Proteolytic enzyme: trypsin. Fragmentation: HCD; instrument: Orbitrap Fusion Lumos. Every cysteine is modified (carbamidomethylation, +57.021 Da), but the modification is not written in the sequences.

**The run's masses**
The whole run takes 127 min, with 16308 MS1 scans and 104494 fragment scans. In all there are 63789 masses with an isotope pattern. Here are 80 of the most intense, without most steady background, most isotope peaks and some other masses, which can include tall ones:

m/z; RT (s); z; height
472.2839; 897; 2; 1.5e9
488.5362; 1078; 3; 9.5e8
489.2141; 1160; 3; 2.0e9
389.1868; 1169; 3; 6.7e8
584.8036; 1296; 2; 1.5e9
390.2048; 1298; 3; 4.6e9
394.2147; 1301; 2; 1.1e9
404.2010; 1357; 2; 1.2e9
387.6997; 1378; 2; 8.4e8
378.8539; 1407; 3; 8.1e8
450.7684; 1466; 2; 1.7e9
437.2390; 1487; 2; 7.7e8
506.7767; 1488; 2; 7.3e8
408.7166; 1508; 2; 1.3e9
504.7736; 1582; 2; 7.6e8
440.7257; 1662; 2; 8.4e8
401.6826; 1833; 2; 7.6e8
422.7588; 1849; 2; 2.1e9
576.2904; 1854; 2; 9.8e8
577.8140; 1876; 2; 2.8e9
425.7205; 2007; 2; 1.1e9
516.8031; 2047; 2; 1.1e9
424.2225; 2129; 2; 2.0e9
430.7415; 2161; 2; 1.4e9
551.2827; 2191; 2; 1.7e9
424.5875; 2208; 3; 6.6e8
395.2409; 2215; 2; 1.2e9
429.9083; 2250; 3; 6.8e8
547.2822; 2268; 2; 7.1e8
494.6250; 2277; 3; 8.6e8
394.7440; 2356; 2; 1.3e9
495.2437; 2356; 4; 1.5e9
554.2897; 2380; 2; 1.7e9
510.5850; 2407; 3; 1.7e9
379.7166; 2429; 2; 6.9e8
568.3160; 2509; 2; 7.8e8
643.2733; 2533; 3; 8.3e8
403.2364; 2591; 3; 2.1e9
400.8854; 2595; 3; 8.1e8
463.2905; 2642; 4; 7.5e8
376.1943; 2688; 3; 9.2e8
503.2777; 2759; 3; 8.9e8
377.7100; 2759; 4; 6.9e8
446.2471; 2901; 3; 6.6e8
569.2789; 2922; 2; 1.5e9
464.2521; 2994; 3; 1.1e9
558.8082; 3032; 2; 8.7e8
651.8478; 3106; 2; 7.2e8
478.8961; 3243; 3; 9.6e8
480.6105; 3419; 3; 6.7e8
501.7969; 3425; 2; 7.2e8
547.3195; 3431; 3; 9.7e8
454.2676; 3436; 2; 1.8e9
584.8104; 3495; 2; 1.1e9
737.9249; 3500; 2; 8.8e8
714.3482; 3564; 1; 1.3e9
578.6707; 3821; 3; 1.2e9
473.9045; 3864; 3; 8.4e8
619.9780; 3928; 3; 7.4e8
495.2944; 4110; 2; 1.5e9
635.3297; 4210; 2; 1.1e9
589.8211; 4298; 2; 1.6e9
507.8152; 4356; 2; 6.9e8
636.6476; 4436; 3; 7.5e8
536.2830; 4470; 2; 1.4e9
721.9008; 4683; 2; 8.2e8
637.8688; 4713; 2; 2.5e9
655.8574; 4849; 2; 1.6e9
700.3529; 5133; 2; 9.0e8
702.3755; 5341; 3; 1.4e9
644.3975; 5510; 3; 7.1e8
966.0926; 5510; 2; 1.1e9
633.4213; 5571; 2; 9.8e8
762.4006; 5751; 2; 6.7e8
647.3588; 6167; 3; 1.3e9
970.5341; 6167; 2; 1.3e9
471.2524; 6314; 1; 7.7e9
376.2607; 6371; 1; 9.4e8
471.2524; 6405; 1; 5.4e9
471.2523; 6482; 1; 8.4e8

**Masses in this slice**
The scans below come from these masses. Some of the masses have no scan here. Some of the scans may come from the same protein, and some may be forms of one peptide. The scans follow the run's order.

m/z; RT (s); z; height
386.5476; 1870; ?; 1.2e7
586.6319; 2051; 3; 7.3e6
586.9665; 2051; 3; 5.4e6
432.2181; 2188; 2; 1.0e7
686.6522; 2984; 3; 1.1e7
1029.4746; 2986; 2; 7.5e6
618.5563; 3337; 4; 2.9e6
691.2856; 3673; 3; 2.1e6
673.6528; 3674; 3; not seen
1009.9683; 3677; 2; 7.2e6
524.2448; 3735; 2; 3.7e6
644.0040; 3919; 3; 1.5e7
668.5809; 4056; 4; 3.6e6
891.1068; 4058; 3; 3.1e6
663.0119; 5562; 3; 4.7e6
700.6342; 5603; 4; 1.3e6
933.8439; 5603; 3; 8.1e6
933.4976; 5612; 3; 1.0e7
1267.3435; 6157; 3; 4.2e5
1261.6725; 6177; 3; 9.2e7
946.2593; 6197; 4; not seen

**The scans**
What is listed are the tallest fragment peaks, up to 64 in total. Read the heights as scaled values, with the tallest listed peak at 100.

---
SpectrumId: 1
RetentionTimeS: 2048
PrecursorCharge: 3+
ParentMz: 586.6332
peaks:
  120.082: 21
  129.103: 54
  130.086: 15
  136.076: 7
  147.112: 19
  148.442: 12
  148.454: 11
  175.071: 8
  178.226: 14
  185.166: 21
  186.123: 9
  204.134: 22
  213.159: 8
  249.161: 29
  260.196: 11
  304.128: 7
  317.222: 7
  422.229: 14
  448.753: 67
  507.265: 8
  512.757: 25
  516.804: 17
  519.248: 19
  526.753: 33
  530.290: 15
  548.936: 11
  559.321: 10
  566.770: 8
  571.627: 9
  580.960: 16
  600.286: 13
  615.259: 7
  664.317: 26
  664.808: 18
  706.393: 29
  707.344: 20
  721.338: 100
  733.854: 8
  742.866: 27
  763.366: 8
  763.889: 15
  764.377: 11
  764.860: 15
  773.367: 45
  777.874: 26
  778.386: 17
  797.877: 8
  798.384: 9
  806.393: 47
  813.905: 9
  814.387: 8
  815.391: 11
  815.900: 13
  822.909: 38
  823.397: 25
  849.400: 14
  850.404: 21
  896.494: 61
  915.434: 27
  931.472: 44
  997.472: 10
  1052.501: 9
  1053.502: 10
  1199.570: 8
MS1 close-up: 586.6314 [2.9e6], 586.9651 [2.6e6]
Ion assignments: 147.112 y1+; 204.134 y2+; 317.222 y3+; 559.321 y5+; 706.393 y6+; 422.229 y7++; 566.770 y9++; 773.367 y12++; 822.909 y13++; 548.936 y13+++; 213.159 b2+; 249.161 b4++; 915.434 b7+; 1052.501 b8+; 526.753 b8++; 1199.570 b9+; 600.286 b9++; 664.317 b10++; 721.338 b11++; 777.874 b12++; 806.393 b13++; 129.103 y1-H2O+; 130.086 y1-NH3+; 186.123 y2-H2O+; 764.860 y12-NH3++; 813.905 y13-H2O++; 814.387 y13-NH3++; 797.877 b13-NH3++; 185.166 a2+; 580.960 p-NH3+++; 120.082 imm(F); 798.384 b13-NH3++ M+1; 1053.502 b8+ M+1
Putative peptide: IVQRECEHFQNLGK
Conf.: confident

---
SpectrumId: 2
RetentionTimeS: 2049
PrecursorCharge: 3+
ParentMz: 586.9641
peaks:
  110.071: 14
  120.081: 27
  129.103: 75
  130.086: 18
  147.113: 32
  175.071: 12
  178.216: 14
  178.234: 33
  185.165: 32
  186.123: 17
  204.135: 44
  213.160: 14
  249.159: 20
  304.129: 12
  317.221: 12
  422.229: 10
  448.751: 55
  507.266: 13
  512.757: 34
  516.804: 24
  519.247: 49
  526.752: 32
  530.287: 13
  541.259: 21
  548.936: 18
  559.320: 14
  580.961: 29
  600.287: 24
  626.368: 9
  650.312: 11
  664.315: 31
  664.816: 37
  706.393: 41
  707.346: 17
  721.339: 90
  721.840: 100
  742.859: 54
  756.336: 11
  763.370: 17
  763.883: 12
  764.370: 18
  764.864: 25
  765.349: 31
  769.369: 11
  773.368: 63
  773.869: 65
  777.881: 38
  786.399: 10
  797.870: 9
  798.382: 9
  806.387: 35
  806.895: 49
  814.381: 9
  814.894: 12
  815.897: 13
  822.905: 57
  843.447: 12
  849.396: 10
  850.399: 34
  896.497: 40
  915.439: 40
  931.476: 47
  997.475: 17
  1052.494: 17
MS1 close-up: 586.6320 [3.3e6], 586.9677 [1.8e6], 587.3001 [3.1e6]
Ion assignments: 147.113 y1+; 204.135 y2+; 317.221 y3+; 559.320 y5+; 706.393 y6+; 843.447 y7+; 422.229 y7++; 773.368 y12++; 822.905 y13++; 548.936 y13+++; 213.160 b2+; 249.159 b4++; 626.368 b5+; 786.399 b6+; 915.439 b7+; 1052.494 b8+; 526.752 b8++; 600.287 b9++; 664.315 b10++; 721.339 b11++; 777.881 b12++; 806.387 b13++; 129.103 y1-H2O+; 130.086 y1-NH3+; 186.123 y2-H2O+; 764.370 y12-H2O++; 764.864 y12-NH3++; 814.381 y13-NH3++; 769.369 b6-NH3+; 797.870 b13-NH3++; 185.165 a2+; 580.961 p-NH3+++; 110.071 imm(H); 120.081 imm(F); 664.816 b10++ M+1; 721.840 b11++ M+1; 773.869 y12++ M+1; 806.895 b13++ M+1
Putative peptide: IVQRECEHFQNLGK at M+1
Conf.: confident

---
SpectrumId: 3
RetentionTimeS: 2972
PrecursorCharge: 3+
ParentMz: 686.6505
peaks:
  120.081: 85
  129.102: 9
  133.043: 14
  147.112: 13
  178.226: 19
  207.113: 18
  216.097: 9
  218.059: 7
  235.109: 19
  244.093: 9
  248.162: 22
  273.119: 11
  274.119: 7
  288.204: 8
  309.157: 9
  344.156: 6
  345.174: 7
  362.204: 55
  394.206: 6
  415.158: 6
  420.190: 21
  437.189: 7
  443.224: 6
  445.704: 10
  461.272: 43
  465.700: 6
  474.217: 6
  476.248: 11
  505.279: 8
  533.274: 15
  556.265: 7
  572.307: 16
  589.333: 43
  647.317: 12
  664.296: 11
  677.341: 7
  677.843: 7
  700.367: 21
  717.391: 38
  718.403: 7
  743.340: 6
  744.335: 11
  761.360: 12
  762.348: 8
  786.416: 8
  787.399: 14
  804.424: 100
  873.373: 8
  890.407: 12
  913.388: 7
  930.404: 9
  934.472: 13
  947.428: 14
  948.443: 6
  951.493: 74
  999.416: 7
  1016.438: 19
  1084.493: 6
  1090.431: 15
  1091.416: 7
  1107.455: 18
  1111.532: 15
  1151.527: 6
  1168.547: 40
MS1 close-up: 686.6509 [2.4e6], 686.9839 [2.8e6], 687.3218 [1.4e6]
Ion assignments: 147.112 y1+; 248.162 y2+; 362.204 y3+; 461.272 y4+; 589.333 y5+; 717.391 y6+; 804.424 y7+; 951.493 y8+; 476.248 y8++; 1111.532 y9+; 556.265 y9++; 1168.547 y10+; 235.109 b2+; 420.190 b4+; 533.274 b5+; 647.317 b6+; 761.360 b7+; 890.407 b8+; 947.428 b9+; 1107.455 b10+; 129.102 y1-H2O+; 345.174 y3-NH3+; 572.307 y5-NH3+; 700.367 y6-NH3+; 786.416 y7-H2O+; 787.399 y7-NH3+; 394.206 y7-NH3++; 934.472 y8-NH3+; 1151.527 y10-NH3+; 274.119 b3-H2O+; 744.335 b7-NH3+; 873.373 b8-NH3+; 930.404 b9-NH3+; 1090.431 b10-NH3+; 207.113 a2+; 505.279 a5+; 216.097 int. SQ; 218.059 int. GC; 244.093 int. NE; 273.119 int. SGQ; 344.156 int. SQQ; 415.158 int. NNEG; 443.224 int. SQQV; 120.081 imm(F); 133.043 imm(C(cam))
Putative peptide: FSGQLNNEGCFSQQVNTK
Conf.: confident

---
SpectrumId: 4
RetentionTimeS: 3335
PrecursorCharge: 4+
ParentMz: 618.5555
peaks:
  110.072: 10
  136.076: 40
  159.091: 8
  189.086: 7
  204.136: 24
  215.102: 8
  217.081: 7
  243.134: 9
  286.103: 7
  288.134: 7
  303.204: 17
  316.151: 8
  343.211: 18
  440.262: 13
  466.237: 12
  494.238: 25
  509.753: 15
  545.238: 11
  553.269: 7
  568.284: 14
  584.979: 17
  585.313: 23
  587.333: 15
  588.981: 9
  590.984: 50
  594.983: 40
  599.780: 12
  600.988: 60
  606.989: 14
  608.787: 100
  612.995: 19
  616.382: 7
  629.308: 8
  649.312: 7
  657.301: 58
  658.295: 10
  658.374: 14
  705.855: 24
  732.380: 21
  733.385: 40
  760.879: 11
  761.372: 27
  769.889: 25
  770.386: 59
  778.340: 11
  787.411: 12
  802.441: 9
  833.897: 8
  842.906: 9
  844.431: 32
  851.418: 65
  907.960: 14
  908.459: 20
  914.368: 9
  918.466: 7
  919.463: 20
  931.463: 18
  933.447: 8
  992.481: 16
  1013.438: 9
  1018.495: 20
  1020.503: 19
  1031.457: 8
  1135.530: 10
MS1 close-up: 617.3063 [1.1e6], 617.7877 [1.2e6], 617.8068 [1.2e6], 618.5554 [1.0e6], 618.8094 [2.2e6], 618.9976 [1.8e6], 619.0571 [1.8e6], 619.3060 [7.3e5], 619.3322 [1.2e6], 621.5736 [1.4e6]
Ion assignments: 616.382 y5+; 802.441 y7+; 705.855 y12++; 769.889 y13++; 851.418 y14++; 907.960 y15++; 494.238 b5+; 657.301 b6+; 770.386 b7+; 933.447 b8+; 760.879 y13-H2O++; 761.372 y13-NH3++; 842.906 y14-NH3++; 629.308 a6+; 110.072 imm(H); 136.076 imm(Y); 908.459 y15++ M+1
Putative peptide: HIDGAYLYQNEHEVGEAIREK
Conf.: probable

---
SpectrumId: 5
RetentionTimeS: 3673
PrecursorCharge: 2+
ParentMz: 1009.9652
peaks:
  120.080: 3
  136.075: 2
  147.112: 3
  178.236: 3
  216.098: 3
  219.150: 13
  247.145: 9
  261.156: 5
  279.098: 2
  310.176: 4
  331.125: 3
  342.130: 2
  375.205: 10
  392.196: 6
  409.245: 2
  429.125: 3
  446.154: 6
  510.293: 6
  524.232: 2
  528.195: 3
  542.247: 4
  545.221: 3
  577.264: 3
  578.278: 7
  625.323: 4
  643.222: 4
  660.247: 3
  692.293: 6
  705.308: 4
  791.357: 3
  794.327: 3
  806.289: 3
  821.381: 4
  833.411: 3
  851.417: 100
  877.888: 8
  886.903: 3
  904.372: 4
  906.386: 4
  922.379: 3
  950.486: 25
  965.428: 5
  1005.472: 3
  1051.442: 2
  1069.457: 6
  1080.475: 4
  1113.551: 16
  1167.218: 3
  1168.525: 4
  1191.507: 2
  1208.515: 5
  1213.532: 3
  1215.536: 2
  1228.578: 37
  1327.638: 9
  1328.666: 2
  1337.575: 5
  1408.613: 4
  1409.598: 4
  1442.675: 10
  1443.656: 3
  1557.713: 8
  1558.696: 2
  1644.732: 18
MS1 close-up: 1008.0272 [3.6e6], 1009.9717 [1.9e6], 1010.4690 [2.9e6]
Ion assignments: 147.112 y1+; 310.176 y2+; 409.245 y3+; 510.293 y4+; 625.323 y5+; 851.417 y7+; 950.486 y8+; 1113.551 y9+; 1228.578 y10+; 1327.638 y11+; 1442.675 y12+; 1557.713 y13+; 1644.732 y14+; 886.903 y15++; 247.145 b2+; 375.205 b3+; 577.264 b5+; 692.293 b6+; 791.357 b7+; 906.386 b8+; 1069.457 b9+; 1168.525 b10+; 833.411 y7-H2O+; 877.888 y15-H2O++; 1051.442 b9-H2O+; 219.150 a2+; 216.098 int. QS; 331.125 int. QSD; 342.130 int. PED; 446.154 int. QSDD; 542.247 int. PEDTV; 705.308 int. PEDTVY; 120.080 imm(F); 136.075 imm(Y)
Putative peptide: FVQSDDVDYVPEDTVYK
Conf.: confident
Looks chimeric with: YDGNCAEQDGSGWWMNK (2+), giving 261.156 y2+; 279.098 b2+; 392.196 y3+; 578.278 y4+; 821.381 y6+; 965.428 y8+; 1208.515 y10+

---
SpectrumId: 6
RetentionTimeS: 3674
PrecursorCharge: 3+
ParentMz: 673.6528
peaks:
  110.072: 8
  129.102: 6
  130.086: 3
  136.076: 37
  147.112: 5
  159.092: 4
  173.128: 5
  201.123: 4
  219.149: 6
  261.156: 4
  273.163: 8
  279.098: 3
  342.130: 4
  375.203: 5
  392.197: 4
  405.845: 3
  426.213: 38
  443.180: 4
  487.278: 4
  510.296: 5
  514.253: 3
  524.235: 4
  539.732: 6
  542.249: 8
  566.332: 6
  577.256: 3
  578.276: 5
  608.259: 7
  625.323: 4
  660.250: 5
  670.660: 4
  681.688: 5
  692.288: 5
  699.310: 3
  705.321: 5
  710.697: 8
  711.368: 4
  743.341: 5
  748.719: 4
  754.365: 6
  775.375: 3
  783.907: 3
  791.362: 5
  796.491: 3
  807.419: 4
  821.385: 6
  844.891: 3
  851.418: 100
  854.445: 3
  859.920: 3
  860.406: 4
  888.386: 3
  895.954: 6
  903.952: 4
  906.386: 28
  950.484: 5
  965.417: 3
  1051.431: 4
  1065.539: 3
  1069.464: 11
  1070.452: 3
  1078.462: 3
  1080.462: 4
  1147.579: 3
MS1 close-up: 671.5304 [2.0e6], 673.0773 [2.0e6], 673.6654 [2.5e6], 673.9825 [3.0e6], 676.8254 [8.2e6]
The same neutral mass as scan 5, in a different charge state and at about the same time. The peaks in common include that scan's b7+, b8+, b9+, y1+, y4+, y5+, y7+ and y8+.
Ion assignments: 147.112 y1+; 510.296 y4+; 625.323 y5+; 754.365 y6+; 851.418 y7+; 426.213 y7++; 950.484 y8+; 375.203 b3+; 577.256 b5+; 692.288 b6+; 791.362 b7+; 906.386 b8+; 1069.464 b9+; 129.102 y1-H2O+; 130.086 y1-NH3+; 888.386 b8-H2O+; 1051.431 b9-H2O+; 219.149 a2+; 173.128 int. TV-CO; 201.123 int. TV; 279.098 int. DY; 342.130 int. PED; 443.180 int. PEDT; 542.249 int. PEDTV; 136.076 imm(Y)
Putative peptide: FVQSDDVDYVPEDTVYK
Conf.: probable

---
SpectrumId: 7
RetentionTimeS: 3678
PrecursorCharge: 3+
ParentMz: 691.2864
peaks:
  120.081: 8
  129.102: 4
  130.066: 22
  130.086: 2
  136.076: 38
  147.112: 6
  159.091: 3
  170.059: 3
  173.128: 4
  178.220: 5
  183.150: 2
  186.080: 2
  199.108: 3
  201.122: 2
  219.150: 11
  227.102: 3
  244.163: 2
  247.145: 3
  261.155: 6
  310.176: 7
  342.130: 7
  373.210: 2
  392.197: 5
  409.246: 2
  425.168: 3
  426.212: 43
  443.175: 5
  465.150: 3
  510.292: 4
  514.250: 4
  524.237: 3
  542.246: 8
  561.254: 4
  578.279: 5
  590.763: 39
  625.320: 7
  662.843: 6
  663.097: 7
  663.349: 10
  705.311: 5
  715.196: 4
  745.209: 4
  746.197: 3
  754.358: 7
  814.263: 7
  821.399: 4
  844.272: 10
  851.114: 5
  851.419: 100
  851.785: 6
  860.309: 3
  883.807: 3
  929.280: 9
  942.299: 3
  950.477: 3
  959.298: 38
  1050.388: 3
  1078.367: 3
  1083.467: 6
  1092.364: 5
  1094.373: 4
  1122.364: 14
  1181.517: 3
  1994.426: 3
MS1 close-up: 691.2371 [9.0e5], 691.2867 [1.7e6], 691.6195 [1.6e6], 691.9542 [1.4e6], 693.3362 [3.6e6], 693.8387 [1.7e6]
Against scan 6, this peptide measures about 52.90 Da heavier. The peaks in common include that scan's y1+, y4+, y5+, y6+, y7+, y7++ and y8+. Shifted by that mass: scan 6's b7+ to 844.272, b8+ to 959.298, b9+ to 1122.364.
Ion assignments: 147.112 y1+; 310.176 y2+; 409.246 y3+; 510.292 y4+; 625.320 y5+; 754.358 y6+; 851.419 y7+; 426.212 y7++; 950.477 y8+; 247.145 b2+; 745.209 b6+; 844.272 b7+; 959.298 b8+; 1122.364 b9+; 129.102 y1-H2O+; 130.086 y1-NH3+; 219.150 a2+; 1094.373 a9+; 173.128 int. TV-CO; 199.108 int. PE-CO; 201.122 int. TV; 227.102 int. PE; 342.130 int. PED; 443.175 int. PEDT; 542.246 int. PEDTV; 705.311 int. PEDTVY; 120.081 imm(F); 136.076 imm(Y)
Putative peptide: FVQSDDVDYVPEDTVYK plus an iron(III) ion in place of three protons (+52.911 Da), site not determined
Conf.: probable

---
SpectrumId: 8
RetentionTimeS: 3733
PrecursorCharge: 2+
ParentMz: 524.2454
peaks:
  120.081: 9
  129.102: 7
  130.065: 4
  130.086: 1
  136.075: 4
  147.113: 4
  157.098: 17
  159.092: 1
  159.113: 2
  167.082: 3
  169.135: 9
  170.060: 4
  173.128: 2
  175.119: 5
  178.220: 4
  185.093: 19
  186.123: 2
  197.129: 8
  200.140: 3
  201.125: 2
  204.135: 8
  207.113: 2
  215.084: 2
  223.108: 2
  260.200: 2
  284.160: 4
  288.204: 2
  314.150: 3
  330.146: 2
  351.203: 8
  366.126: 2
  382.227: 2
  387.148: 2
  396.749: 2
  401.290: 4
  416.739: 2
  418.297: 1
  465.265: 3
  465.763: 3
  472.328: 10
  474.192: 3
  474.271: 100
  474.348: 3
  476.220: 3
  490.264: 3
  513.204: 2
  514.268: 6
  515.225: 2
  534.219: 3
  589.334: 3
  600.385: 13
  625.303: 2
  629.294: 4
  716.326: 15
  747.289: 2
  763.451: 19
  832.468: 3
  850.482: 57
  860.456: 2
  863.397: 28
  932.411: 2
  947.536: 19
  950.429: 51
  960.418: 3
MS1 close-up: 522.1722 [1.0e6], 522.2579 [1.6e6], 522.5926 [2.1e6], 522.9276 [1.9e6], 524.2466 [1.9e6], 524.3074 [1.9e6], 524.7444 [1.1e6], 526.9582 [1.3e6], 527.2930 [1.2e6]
Ion assignments: 147.113 y1+; 204.135 y2+; 351.203 y3+; 514.268 y4+; 629.294 y5+; 716.326 y6+; 863.397 y7+; 950.429 y8+; 185.093 b2+; 534.219 b5+; 129.102 y1-H2O+; 130.086 y1-NH3+; 186.123 y2-H2O+; 932.411 y8-H2O+; 167.082 b2-H2O+; 314.150 b3-H2O+; 157.098 a2+; 120.081 imm(F); 136.075 imm(Y)
Putative peptide: PSFSDYFGK
Conf.: confident

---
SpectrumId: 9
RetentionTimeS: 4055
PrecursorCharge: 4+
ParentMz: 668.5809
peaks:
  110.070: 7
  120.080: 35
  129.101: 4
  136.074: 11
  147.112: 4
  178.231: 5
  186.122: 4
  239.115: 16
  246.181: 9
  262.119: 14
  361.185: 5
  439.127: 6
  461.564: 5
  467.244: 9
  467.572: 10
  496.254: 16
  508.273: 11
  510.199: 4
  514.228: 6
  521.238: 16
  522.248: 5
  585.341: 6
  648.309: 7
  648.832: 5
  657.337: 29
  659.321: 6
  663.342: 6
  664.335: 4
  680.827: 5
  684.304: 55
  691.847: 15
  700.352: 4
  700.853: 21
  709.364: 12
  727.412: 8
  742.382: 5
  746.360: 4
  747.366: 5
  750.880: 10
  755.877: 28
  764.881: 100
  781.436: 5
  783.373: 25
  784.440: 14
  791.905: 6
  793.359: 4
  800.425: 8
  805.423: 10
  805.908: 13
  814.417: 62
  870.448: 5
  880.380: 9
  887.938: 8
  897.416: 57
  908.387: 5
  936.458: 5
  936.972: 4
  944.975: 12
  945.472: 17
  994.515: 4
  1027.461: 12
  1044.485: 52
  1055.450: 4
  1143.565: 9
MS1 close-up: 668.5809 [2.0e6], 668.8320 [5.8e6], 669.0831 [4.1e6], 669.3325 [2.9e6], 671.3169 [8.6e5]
Ion assignments: 147.112 y1+; 246.181 y2+; 521.238 y4+; 684.304 y5+; 783.373 y6+; 897.416 y7+; 1044.485 y8+; 1143.565 y9+; 239.115 b2+; 496.254 b5+; 659.321 b6+; 746.360 b7+; 508.273 b9++; 657.337 b12++; 700.853 b13++; 467.572 b13+++; 764.881 b14++; 814.417 b15++; 944.975 b17++; 994.515 b18++; 663.342 b18+++; 129.101 y1-H2O+; 880.380 y7-NH3+; 1027.461 y8-NH3+; 514.228 y8-NH3++; 648.832 b12-NH3++; 691.847 b13-H2O++; 755.877 b14-H2O++; 805.423 b15-H2O++; 805.908 b15-NH3++; 936.458 b17-NH3++; 664.335 p-NH3++++; 262.119 int. FN; 110.070 imm(H); 120.080 imm(F); 136.074 imm(Y); 945.472 b17++ M+1
Putative peptide: HTSGIYSIRPSNSQVFNVYCDVK
Conf.: confident

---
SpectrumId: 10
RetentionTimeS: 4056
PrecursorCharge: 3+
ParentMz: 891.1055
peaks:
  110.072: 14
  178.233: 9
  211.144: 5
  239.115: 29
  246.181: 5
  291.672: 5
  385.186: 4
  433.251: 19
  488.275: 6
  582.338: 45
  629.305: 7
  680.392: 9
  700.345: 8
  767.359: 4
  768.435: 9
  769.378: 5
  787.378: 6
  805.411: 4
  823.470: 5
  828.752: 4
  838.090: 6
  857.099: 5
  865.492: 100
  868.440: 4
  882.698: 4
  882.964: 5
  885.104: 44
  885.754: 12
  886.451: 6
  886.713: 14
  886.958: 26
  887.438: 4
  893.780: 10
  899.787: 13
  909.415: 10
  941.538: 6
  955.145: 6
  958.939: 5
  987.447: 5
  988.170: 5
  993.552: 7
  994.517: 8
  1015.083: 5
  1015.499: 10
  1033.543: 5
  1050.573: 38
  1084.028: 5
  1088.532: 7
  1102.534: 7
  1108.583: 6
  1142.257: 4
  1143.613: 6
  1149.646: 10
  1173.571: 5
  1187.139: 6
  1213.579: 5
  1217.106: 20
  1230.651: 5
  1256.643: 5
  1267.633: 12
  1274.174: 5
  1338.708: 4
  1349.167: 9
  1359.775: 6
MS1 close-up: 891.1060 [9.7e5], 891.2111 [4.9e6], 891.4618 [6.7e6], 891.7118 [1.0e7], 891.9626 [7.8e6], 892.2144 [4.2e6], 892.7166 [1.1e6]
Same neutral mass as scan 9, at another charge and at about the same time. The peaks in common include that scan's b2+, b18++ and y2+.
Ion assignments: 246.181 y2+; 1088.532 y18++; 1173.571 y20++; 1217.106 y21++; 1267.633 y22++; 239.115 b2+; 994.517 b18++; 1213.579 b21++; 805.411 b15-H2O++; 885.104 p-H2O+++; 110.072 imm(H)
Putative peptide: HTSGIYSIRPSNSQVFNVYCDVK
Conf.: probable

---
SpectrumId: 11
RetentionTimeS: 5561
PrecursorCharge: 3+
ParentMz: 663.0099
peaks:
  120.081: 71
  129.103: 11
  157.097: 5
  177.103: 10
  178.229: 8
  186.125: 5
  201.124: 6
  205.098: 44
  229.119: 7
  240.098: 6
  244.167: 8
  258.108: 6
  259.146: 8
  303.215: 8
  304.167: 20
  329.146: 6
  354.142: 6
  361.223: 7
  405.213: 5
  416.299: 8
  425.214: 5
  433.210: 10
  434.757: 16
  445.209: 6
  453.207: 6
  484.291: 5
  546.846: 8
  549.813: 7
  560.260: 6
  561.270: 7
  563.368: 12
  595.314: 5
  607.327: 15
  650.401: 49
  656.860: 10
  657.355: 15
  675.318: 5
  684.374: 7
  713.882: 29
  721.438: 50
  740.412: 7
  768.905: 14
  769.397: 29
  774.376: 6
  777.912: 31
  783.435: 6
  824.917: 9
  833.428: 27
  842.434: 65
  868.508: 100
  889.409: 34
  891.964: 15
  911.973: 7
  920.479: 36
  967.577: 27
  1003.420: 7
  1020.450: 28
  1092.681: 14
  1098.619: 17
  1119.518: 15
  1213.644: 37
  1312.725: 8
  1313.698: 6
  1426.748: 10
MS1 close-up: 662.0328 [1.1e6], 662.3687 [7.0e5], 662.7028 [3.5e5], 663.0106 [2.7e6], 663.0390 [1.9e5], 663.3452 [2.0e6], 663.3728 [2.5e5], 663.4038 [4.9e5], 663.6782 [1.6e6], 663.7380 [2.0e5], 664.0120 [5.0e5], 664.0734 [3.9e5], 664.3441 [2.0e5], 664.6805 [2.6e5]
Ion assignments: 303.215 y2+; 416.299 y3+; 563.368 y4+; 650.401 y5+; 721.438 y6+; 361.223 y6++; 868.508 y7+; 434.757 y7++; 967.577 y8+; 484.291 y8++; 1098.619 y9+; 549.813 y9++; 1213.644 y10+; 607.327 y10++; 1312.725 y11+; 656.860 y11++; 1426.748 y12+; 713.882 y12++; 777.912 y13++; 842.434 y14++; 891.964 y15++; 920.479 y16++; 205.098 b2+; 304.167 b3+; 433.210 b4+; 561.270 b5+; 675.318 b6+; 774.376 b7+; 889.409 b8+; 1020.450 b9+; 1119.518 b10+; 129.103 y1-H2O+; 768.905 y13-H2O++; 769.397 y13-NH3++; 833.428 y14-H2O++; 911.973 y16-NH3++; 1003.420 b9-NH3+; 177.103 a2+; 405.213 a4+; 157.097 int. GV; 201.124 int. VE-CO; 229.119 int. VE; 240.098 int. EQ-H2O; 258.108 int. EQ; 329.146 int. NVD; 120.081 imm(F)
Putative peptide: FGVEQNVDMVFASFIRK
Conf.: confident

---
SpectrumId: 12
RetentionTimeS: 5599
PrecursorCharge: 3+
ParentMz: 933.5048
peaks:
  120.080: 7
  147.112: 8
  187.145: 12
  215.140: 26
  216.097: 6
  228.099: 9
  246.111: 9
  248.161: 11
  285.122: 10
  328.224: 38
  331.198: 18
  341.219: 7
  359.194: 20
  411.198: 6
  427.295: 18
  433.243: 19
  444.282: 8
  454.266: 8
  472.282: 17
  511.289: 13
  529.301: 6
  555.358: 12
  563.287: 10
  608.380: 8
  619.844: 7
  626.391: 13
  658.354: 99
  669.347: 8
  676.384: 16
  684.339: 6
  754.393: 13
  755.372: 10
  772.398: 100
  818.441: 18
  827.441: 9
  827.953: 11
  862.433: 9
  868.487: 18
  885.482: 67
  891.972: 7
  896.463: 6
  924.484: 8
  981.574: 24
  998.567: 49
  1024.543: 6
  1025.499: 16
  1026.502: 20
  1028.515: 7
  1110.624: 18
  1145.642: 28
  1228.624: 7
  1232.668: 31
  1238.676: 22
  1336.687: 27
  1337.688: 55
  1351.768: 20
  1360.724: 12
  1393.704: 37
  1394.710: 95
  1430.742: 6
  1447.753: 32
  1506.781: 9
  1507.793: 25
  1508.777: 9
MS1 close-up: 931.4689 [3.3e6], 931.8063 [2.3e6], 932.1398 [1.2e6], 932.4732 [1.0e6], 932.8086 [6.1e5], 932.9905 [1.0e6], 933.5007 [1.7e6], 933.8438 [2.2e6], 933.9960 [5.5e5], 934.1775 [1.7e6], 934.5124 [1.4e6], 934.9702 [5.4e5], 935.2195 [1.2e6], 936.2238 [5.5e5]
Ion assignments: 147.112 y1+; 248.161 y2+; 433.243 y4+; 658.354 y6+; 772.398 y7+; 885.482 y8+; 998.567 y9+; 1145.642 y10+; 1232.668 y11+; 1360.724 y12+; 1447.753 y13+; 215.140 b2+; 328.224 b3+; 427.295 b4+; 555.358 b5+; 626.391 b6+; 868.487 b9+; 981.574 b10+; 1110.624 b11+; 1238.676 b12+; 1351.768 b13+; 359.194 y3-NH3+; 754.393 y7-H2O+; 755.372 y7-NH3+; 1430.742 y13-NH3+; 608.380 b6-H2O+; 187.145 a2+; 216.097 int. SQ; 341.219 int. LVQ; 411.198 int. PQGQ; 120.080 imm(F)
Putative peptide: TLLVQAGGQIEQISQSFLLNPQGQTK
Conf.: probable
Looks chimeric with: TSGLLGPTLYAEVGDIMK (2+), giving 246.111 b3+; 472.282 b5+; 529.301 b6+; 563.287 y5+; 862.433 y8+; 1025.499 y9+; 1336.687 y12+; 1393.704 y13+

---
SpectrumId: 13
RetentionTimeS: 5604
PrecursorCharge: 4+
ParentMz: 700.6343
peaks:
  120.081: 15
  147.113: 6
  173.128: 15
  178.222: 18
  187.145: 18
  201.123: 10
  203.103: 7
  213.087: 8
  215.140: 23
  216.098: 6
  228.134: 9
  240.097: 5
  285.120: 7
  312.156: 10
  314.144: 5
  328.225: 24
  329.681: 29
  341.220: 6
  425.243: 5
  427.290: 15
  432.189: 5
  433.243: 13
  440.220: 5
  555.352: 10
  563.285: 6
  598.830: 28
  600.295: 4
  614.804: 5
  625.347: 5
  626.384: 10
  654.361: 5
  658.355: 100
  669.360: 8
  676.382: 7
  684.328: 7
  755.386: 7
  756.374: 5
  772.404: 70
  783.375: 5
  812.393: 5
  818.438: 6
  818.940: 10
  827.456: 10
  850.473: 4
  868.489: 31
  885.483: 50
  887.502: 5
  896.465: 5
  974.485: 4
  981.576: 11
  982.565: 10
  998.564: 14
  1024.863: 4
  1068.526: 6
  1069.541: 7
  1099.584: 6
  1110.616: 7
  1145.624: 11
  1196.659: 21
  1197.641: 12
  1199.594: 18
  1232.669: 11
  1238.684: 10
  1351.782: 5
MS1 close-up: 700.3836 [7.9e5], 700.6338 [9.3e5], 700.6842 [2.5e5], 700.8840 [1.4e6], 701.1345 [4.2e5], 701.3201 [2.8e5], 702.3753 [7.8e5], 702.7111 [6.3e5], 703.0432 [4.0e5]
Ion assignments: 147.113 y1+; 433.243 y4+; 658.355 y6+; 329.681 y6++; 772.404 y7+; 885.483 y8+; 998.564 y9+; 1145.624 y10+; 1232.669 y11+; 215.140 b2+; 328.225 b3+; 427.290 b4+; 555.352 b5+; 626.384 b6+; 868.489 b9+; 981.576 b10+; 1110.616 b11+; 1238.684 b12+; 1351.782 b13+; 850.473 b9-H2O+; 187.145 a2+; 173.128 int. IS-CO; 201.123 int. IS; 216.098 int. SQ; 228.134 int. VQ; 341.220 int. LVQ; 120.081 imm(F)
Putative peptide: TLLVQAGGQIEQISQSFLLNPQGQTK at M+1
Conf.: confident

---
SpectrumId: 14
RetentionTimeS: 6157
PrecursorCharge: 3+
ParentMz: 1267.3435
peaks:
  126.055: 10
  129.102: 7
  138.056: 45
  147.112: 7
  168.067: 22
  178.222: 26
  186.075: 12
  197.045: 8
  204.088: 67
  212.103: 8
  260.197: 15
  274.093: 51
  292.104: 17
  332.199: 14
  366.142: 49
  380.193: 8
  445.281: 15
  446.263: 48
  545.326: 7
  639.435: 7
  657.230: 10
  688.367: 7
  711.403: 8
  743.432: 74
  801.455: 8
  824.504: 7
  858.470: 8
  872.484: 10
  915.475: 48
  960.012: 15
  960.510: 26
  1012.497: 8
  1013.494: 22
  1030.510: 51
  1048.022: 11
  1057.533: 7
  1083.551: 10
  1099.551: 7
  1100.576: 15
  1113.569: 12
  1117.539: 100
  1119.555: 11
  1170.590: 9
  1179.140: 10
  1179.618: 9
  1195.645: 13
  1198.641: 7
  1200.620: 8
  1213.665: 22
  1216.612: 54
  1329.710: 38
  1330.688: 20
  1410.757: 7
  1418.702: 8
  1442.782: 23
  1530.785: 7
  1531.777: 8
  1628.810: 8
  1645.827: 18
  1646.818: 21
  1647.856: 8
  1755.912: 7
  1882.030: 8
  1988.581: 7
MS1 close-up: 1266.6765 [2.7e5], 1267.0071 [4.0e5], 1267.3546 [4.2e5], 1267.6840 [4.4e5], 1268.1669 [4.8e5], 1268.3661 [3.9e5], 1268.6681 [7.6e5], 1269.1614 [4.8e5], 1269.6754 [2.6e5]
Ion assignments: 147.112 y1+; 260.197 y2+; 446.263 y4+; 545.326 y5+; 743.432 y7+; 858.470 y8+; 915.475 y9+; 1030.510 y10+; 1117.539 y11+; 1216.612 y12+; 1329.710 y13+; 1442.782 y14+; 332.199 b3+; 445.281 b4+; 801.455 b7+; 872.484 b8+; 1100.576 b10+; 1213.665 b11+; 1530.785 b14+; 1645.827 b15+; 129.102 y1-H2O+; 1012.497 y10-H2O+; 1013.494 y10-NH3+; 1083.551 b10-NH3+; 1195.645 b11-H2O+; 1628.810 b15-NH3+; 212.103 int. PN; 1531.777 b14+ M+1; 1646.818 b15+ M+1
Putative peptide: AIFILNEANNLGM[Oxidation]LDPNSVSLIILVSDGDPTVGELK at M+2
Conf.: confident

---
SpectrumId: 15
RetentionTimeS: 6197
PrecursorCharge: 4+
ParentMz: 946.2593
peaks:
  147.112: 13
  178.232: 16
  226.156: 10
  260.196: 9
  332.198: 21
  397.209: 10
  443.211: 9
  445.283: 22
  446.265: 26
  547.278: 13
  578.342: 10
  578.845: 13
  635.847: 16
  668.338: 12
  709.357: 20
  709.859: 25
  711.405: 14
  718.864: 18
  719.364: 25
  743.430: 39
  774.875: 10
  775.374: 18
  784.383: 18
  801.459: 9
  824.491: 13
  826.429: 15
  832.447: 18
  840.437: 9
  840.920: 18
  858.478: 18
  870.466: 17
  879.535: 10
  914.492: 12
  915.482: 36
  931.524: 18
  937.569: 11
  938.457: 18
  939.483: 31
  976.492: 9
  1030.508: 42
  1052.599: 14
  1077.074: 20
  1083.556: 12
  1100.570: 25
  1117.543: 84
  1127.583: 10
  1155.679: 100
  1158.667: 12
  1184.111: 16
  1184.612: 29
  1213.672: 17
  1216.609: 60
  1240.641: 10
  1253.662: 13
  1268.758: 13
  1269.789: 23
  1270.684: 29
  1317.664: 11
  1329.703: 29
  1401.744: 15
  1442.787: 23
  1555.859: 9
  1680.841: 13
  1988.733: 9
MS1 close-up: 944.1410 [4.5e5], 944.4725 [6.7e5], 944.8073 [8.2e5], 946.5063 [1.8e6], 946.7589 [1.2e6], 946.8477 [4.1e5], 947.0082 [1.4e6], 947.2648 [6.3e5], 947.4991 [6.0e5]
Ion assignments: 147.112 y1+; 260.196 y2+; 446.265 y4+; 743.430 y7+; 915.482 y9+; 1030.508 y10+; 1117.543 y11+; 1216.609 y12+; 1329.703 y13+; 1442.787 y14+; 1555.859 y15+; 1077.074 y21++; 332.198 b3+; 445.283 b4+; 801.459 b7+; 1100.570 b10+; 1213.672 b11+; 1270.684 b12+; 1401.744 b13+; 840.437 y8-H2O+; 1083.556 b10-NH3+; 1253.662 b12-NH3+
Putative peptide: AIFILNEANNLGMLDPNSVSLIILVSDGDPTVGELK
Conf.: confident
Looks chimeric with: CGPKPPPGFPGLETMLPLLLTAVSEGR (3+), giving 443.211 b4+; 938.457 b9+; 1155.679 y11+; 1268.758 y12+

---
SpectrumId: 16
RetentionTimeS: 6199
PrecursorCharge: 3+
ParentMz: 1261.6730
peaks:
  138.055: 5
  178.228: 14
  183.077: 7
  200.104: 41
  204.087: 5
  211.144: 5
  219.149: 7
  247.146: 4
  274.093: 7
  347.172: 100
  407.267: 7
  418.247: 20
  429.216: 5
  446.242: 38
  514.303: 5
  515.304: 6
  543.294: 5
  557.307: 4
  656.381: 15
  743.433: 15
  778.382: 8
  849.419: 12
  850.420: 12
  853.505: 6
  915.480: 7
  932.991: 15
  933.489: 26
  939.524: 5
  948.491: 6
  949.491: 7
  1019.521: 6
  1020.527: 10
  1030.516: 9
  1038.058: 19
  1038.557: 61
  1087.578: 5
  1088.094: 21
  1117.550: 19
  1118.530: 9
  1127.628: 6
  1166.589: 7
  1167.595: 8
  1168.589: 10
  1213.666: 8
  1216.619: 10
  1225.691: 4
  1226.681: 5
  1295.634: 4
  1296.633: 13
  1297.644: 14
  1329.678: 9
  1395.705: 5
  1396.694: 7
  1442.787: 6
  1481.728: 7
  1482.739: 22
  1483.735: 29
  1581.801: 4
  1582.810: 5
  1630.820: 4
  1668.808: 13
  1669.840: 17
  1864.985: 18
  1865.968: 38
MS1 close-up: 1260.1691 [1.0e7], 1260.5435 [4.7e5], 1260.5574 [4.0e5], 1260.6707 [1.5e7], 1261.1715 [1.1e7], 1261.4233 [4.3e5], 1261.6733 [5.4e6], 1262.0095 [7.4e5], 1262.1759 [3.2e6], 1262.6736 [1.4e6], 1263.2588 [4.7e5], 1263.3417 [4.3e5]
Ion assignments: 743.433 y7+; 915.480 y9+; 1030.516 y10+; 1117.550 y11+; 1216.619 y12+; 1329.678 y13+; 1442.787 y14+; 1213.666 b11+
Putative peptide: AIFILNEANNLGMLDPNSVSLIILVSDGDPTVGELK at M+1
Conf.: possible

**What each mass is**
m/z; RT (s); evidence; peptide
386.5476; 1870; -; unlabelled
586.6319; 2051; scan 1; IVQRECEHFQNLGK
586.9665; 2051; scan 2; IVQRECEHFQNLGK at M+1
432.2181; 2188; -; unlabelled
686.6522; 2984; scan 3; FSGQLNNEGCFSQQVNTK
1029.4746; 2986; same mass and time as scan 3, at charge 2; FSGQLNNEGCFSQQVNTK
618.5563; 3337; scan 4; HIDGAYLYQNEHEVGEAIREK
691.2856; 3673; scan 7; FVQSDDVDYVPEDTVYK and an iron(III) ion in place of three protons (+52.911 Da), position not fixed by the fragments
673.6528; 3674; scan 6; FVQSDDVDYVPEDTVYK
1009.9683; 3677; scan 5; FVQSDDVDYVPEDTVYK
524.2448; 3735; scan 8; PSFSDYFGK
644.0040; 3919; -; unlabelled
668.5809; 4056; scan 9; HTSGIYSIRPSNSQVFNVYCDVK
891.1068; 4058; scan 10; HTSGIYSIRPSNSQVFNVYCDVK
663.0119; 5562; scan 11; FGVEQNVDMVFASFIRK
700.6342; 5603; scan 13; TLLVQAGGQIEQISQSFLLNPQGQTK at M+1
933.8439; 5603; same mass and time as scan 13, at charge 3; TLLVQAGGQIEQISQSFLLNPQGQTK at M+1
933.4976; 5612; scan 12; TLLVQAGGQIEQISQSFLLNPQGQTK
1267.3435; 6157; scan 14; AIFILNEANNLGM[Oxidation]LDPNSVSLIILVSDGDPTVGELK at M+2
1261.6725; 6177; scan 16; AIFILNEANNLGMLDPNSVSLIILVSDGDPTVGELK at M+1 (uncertain)
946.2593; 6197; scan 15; AIFILNEANNLGMLDPNSVSLIILVSDGDPTVGELK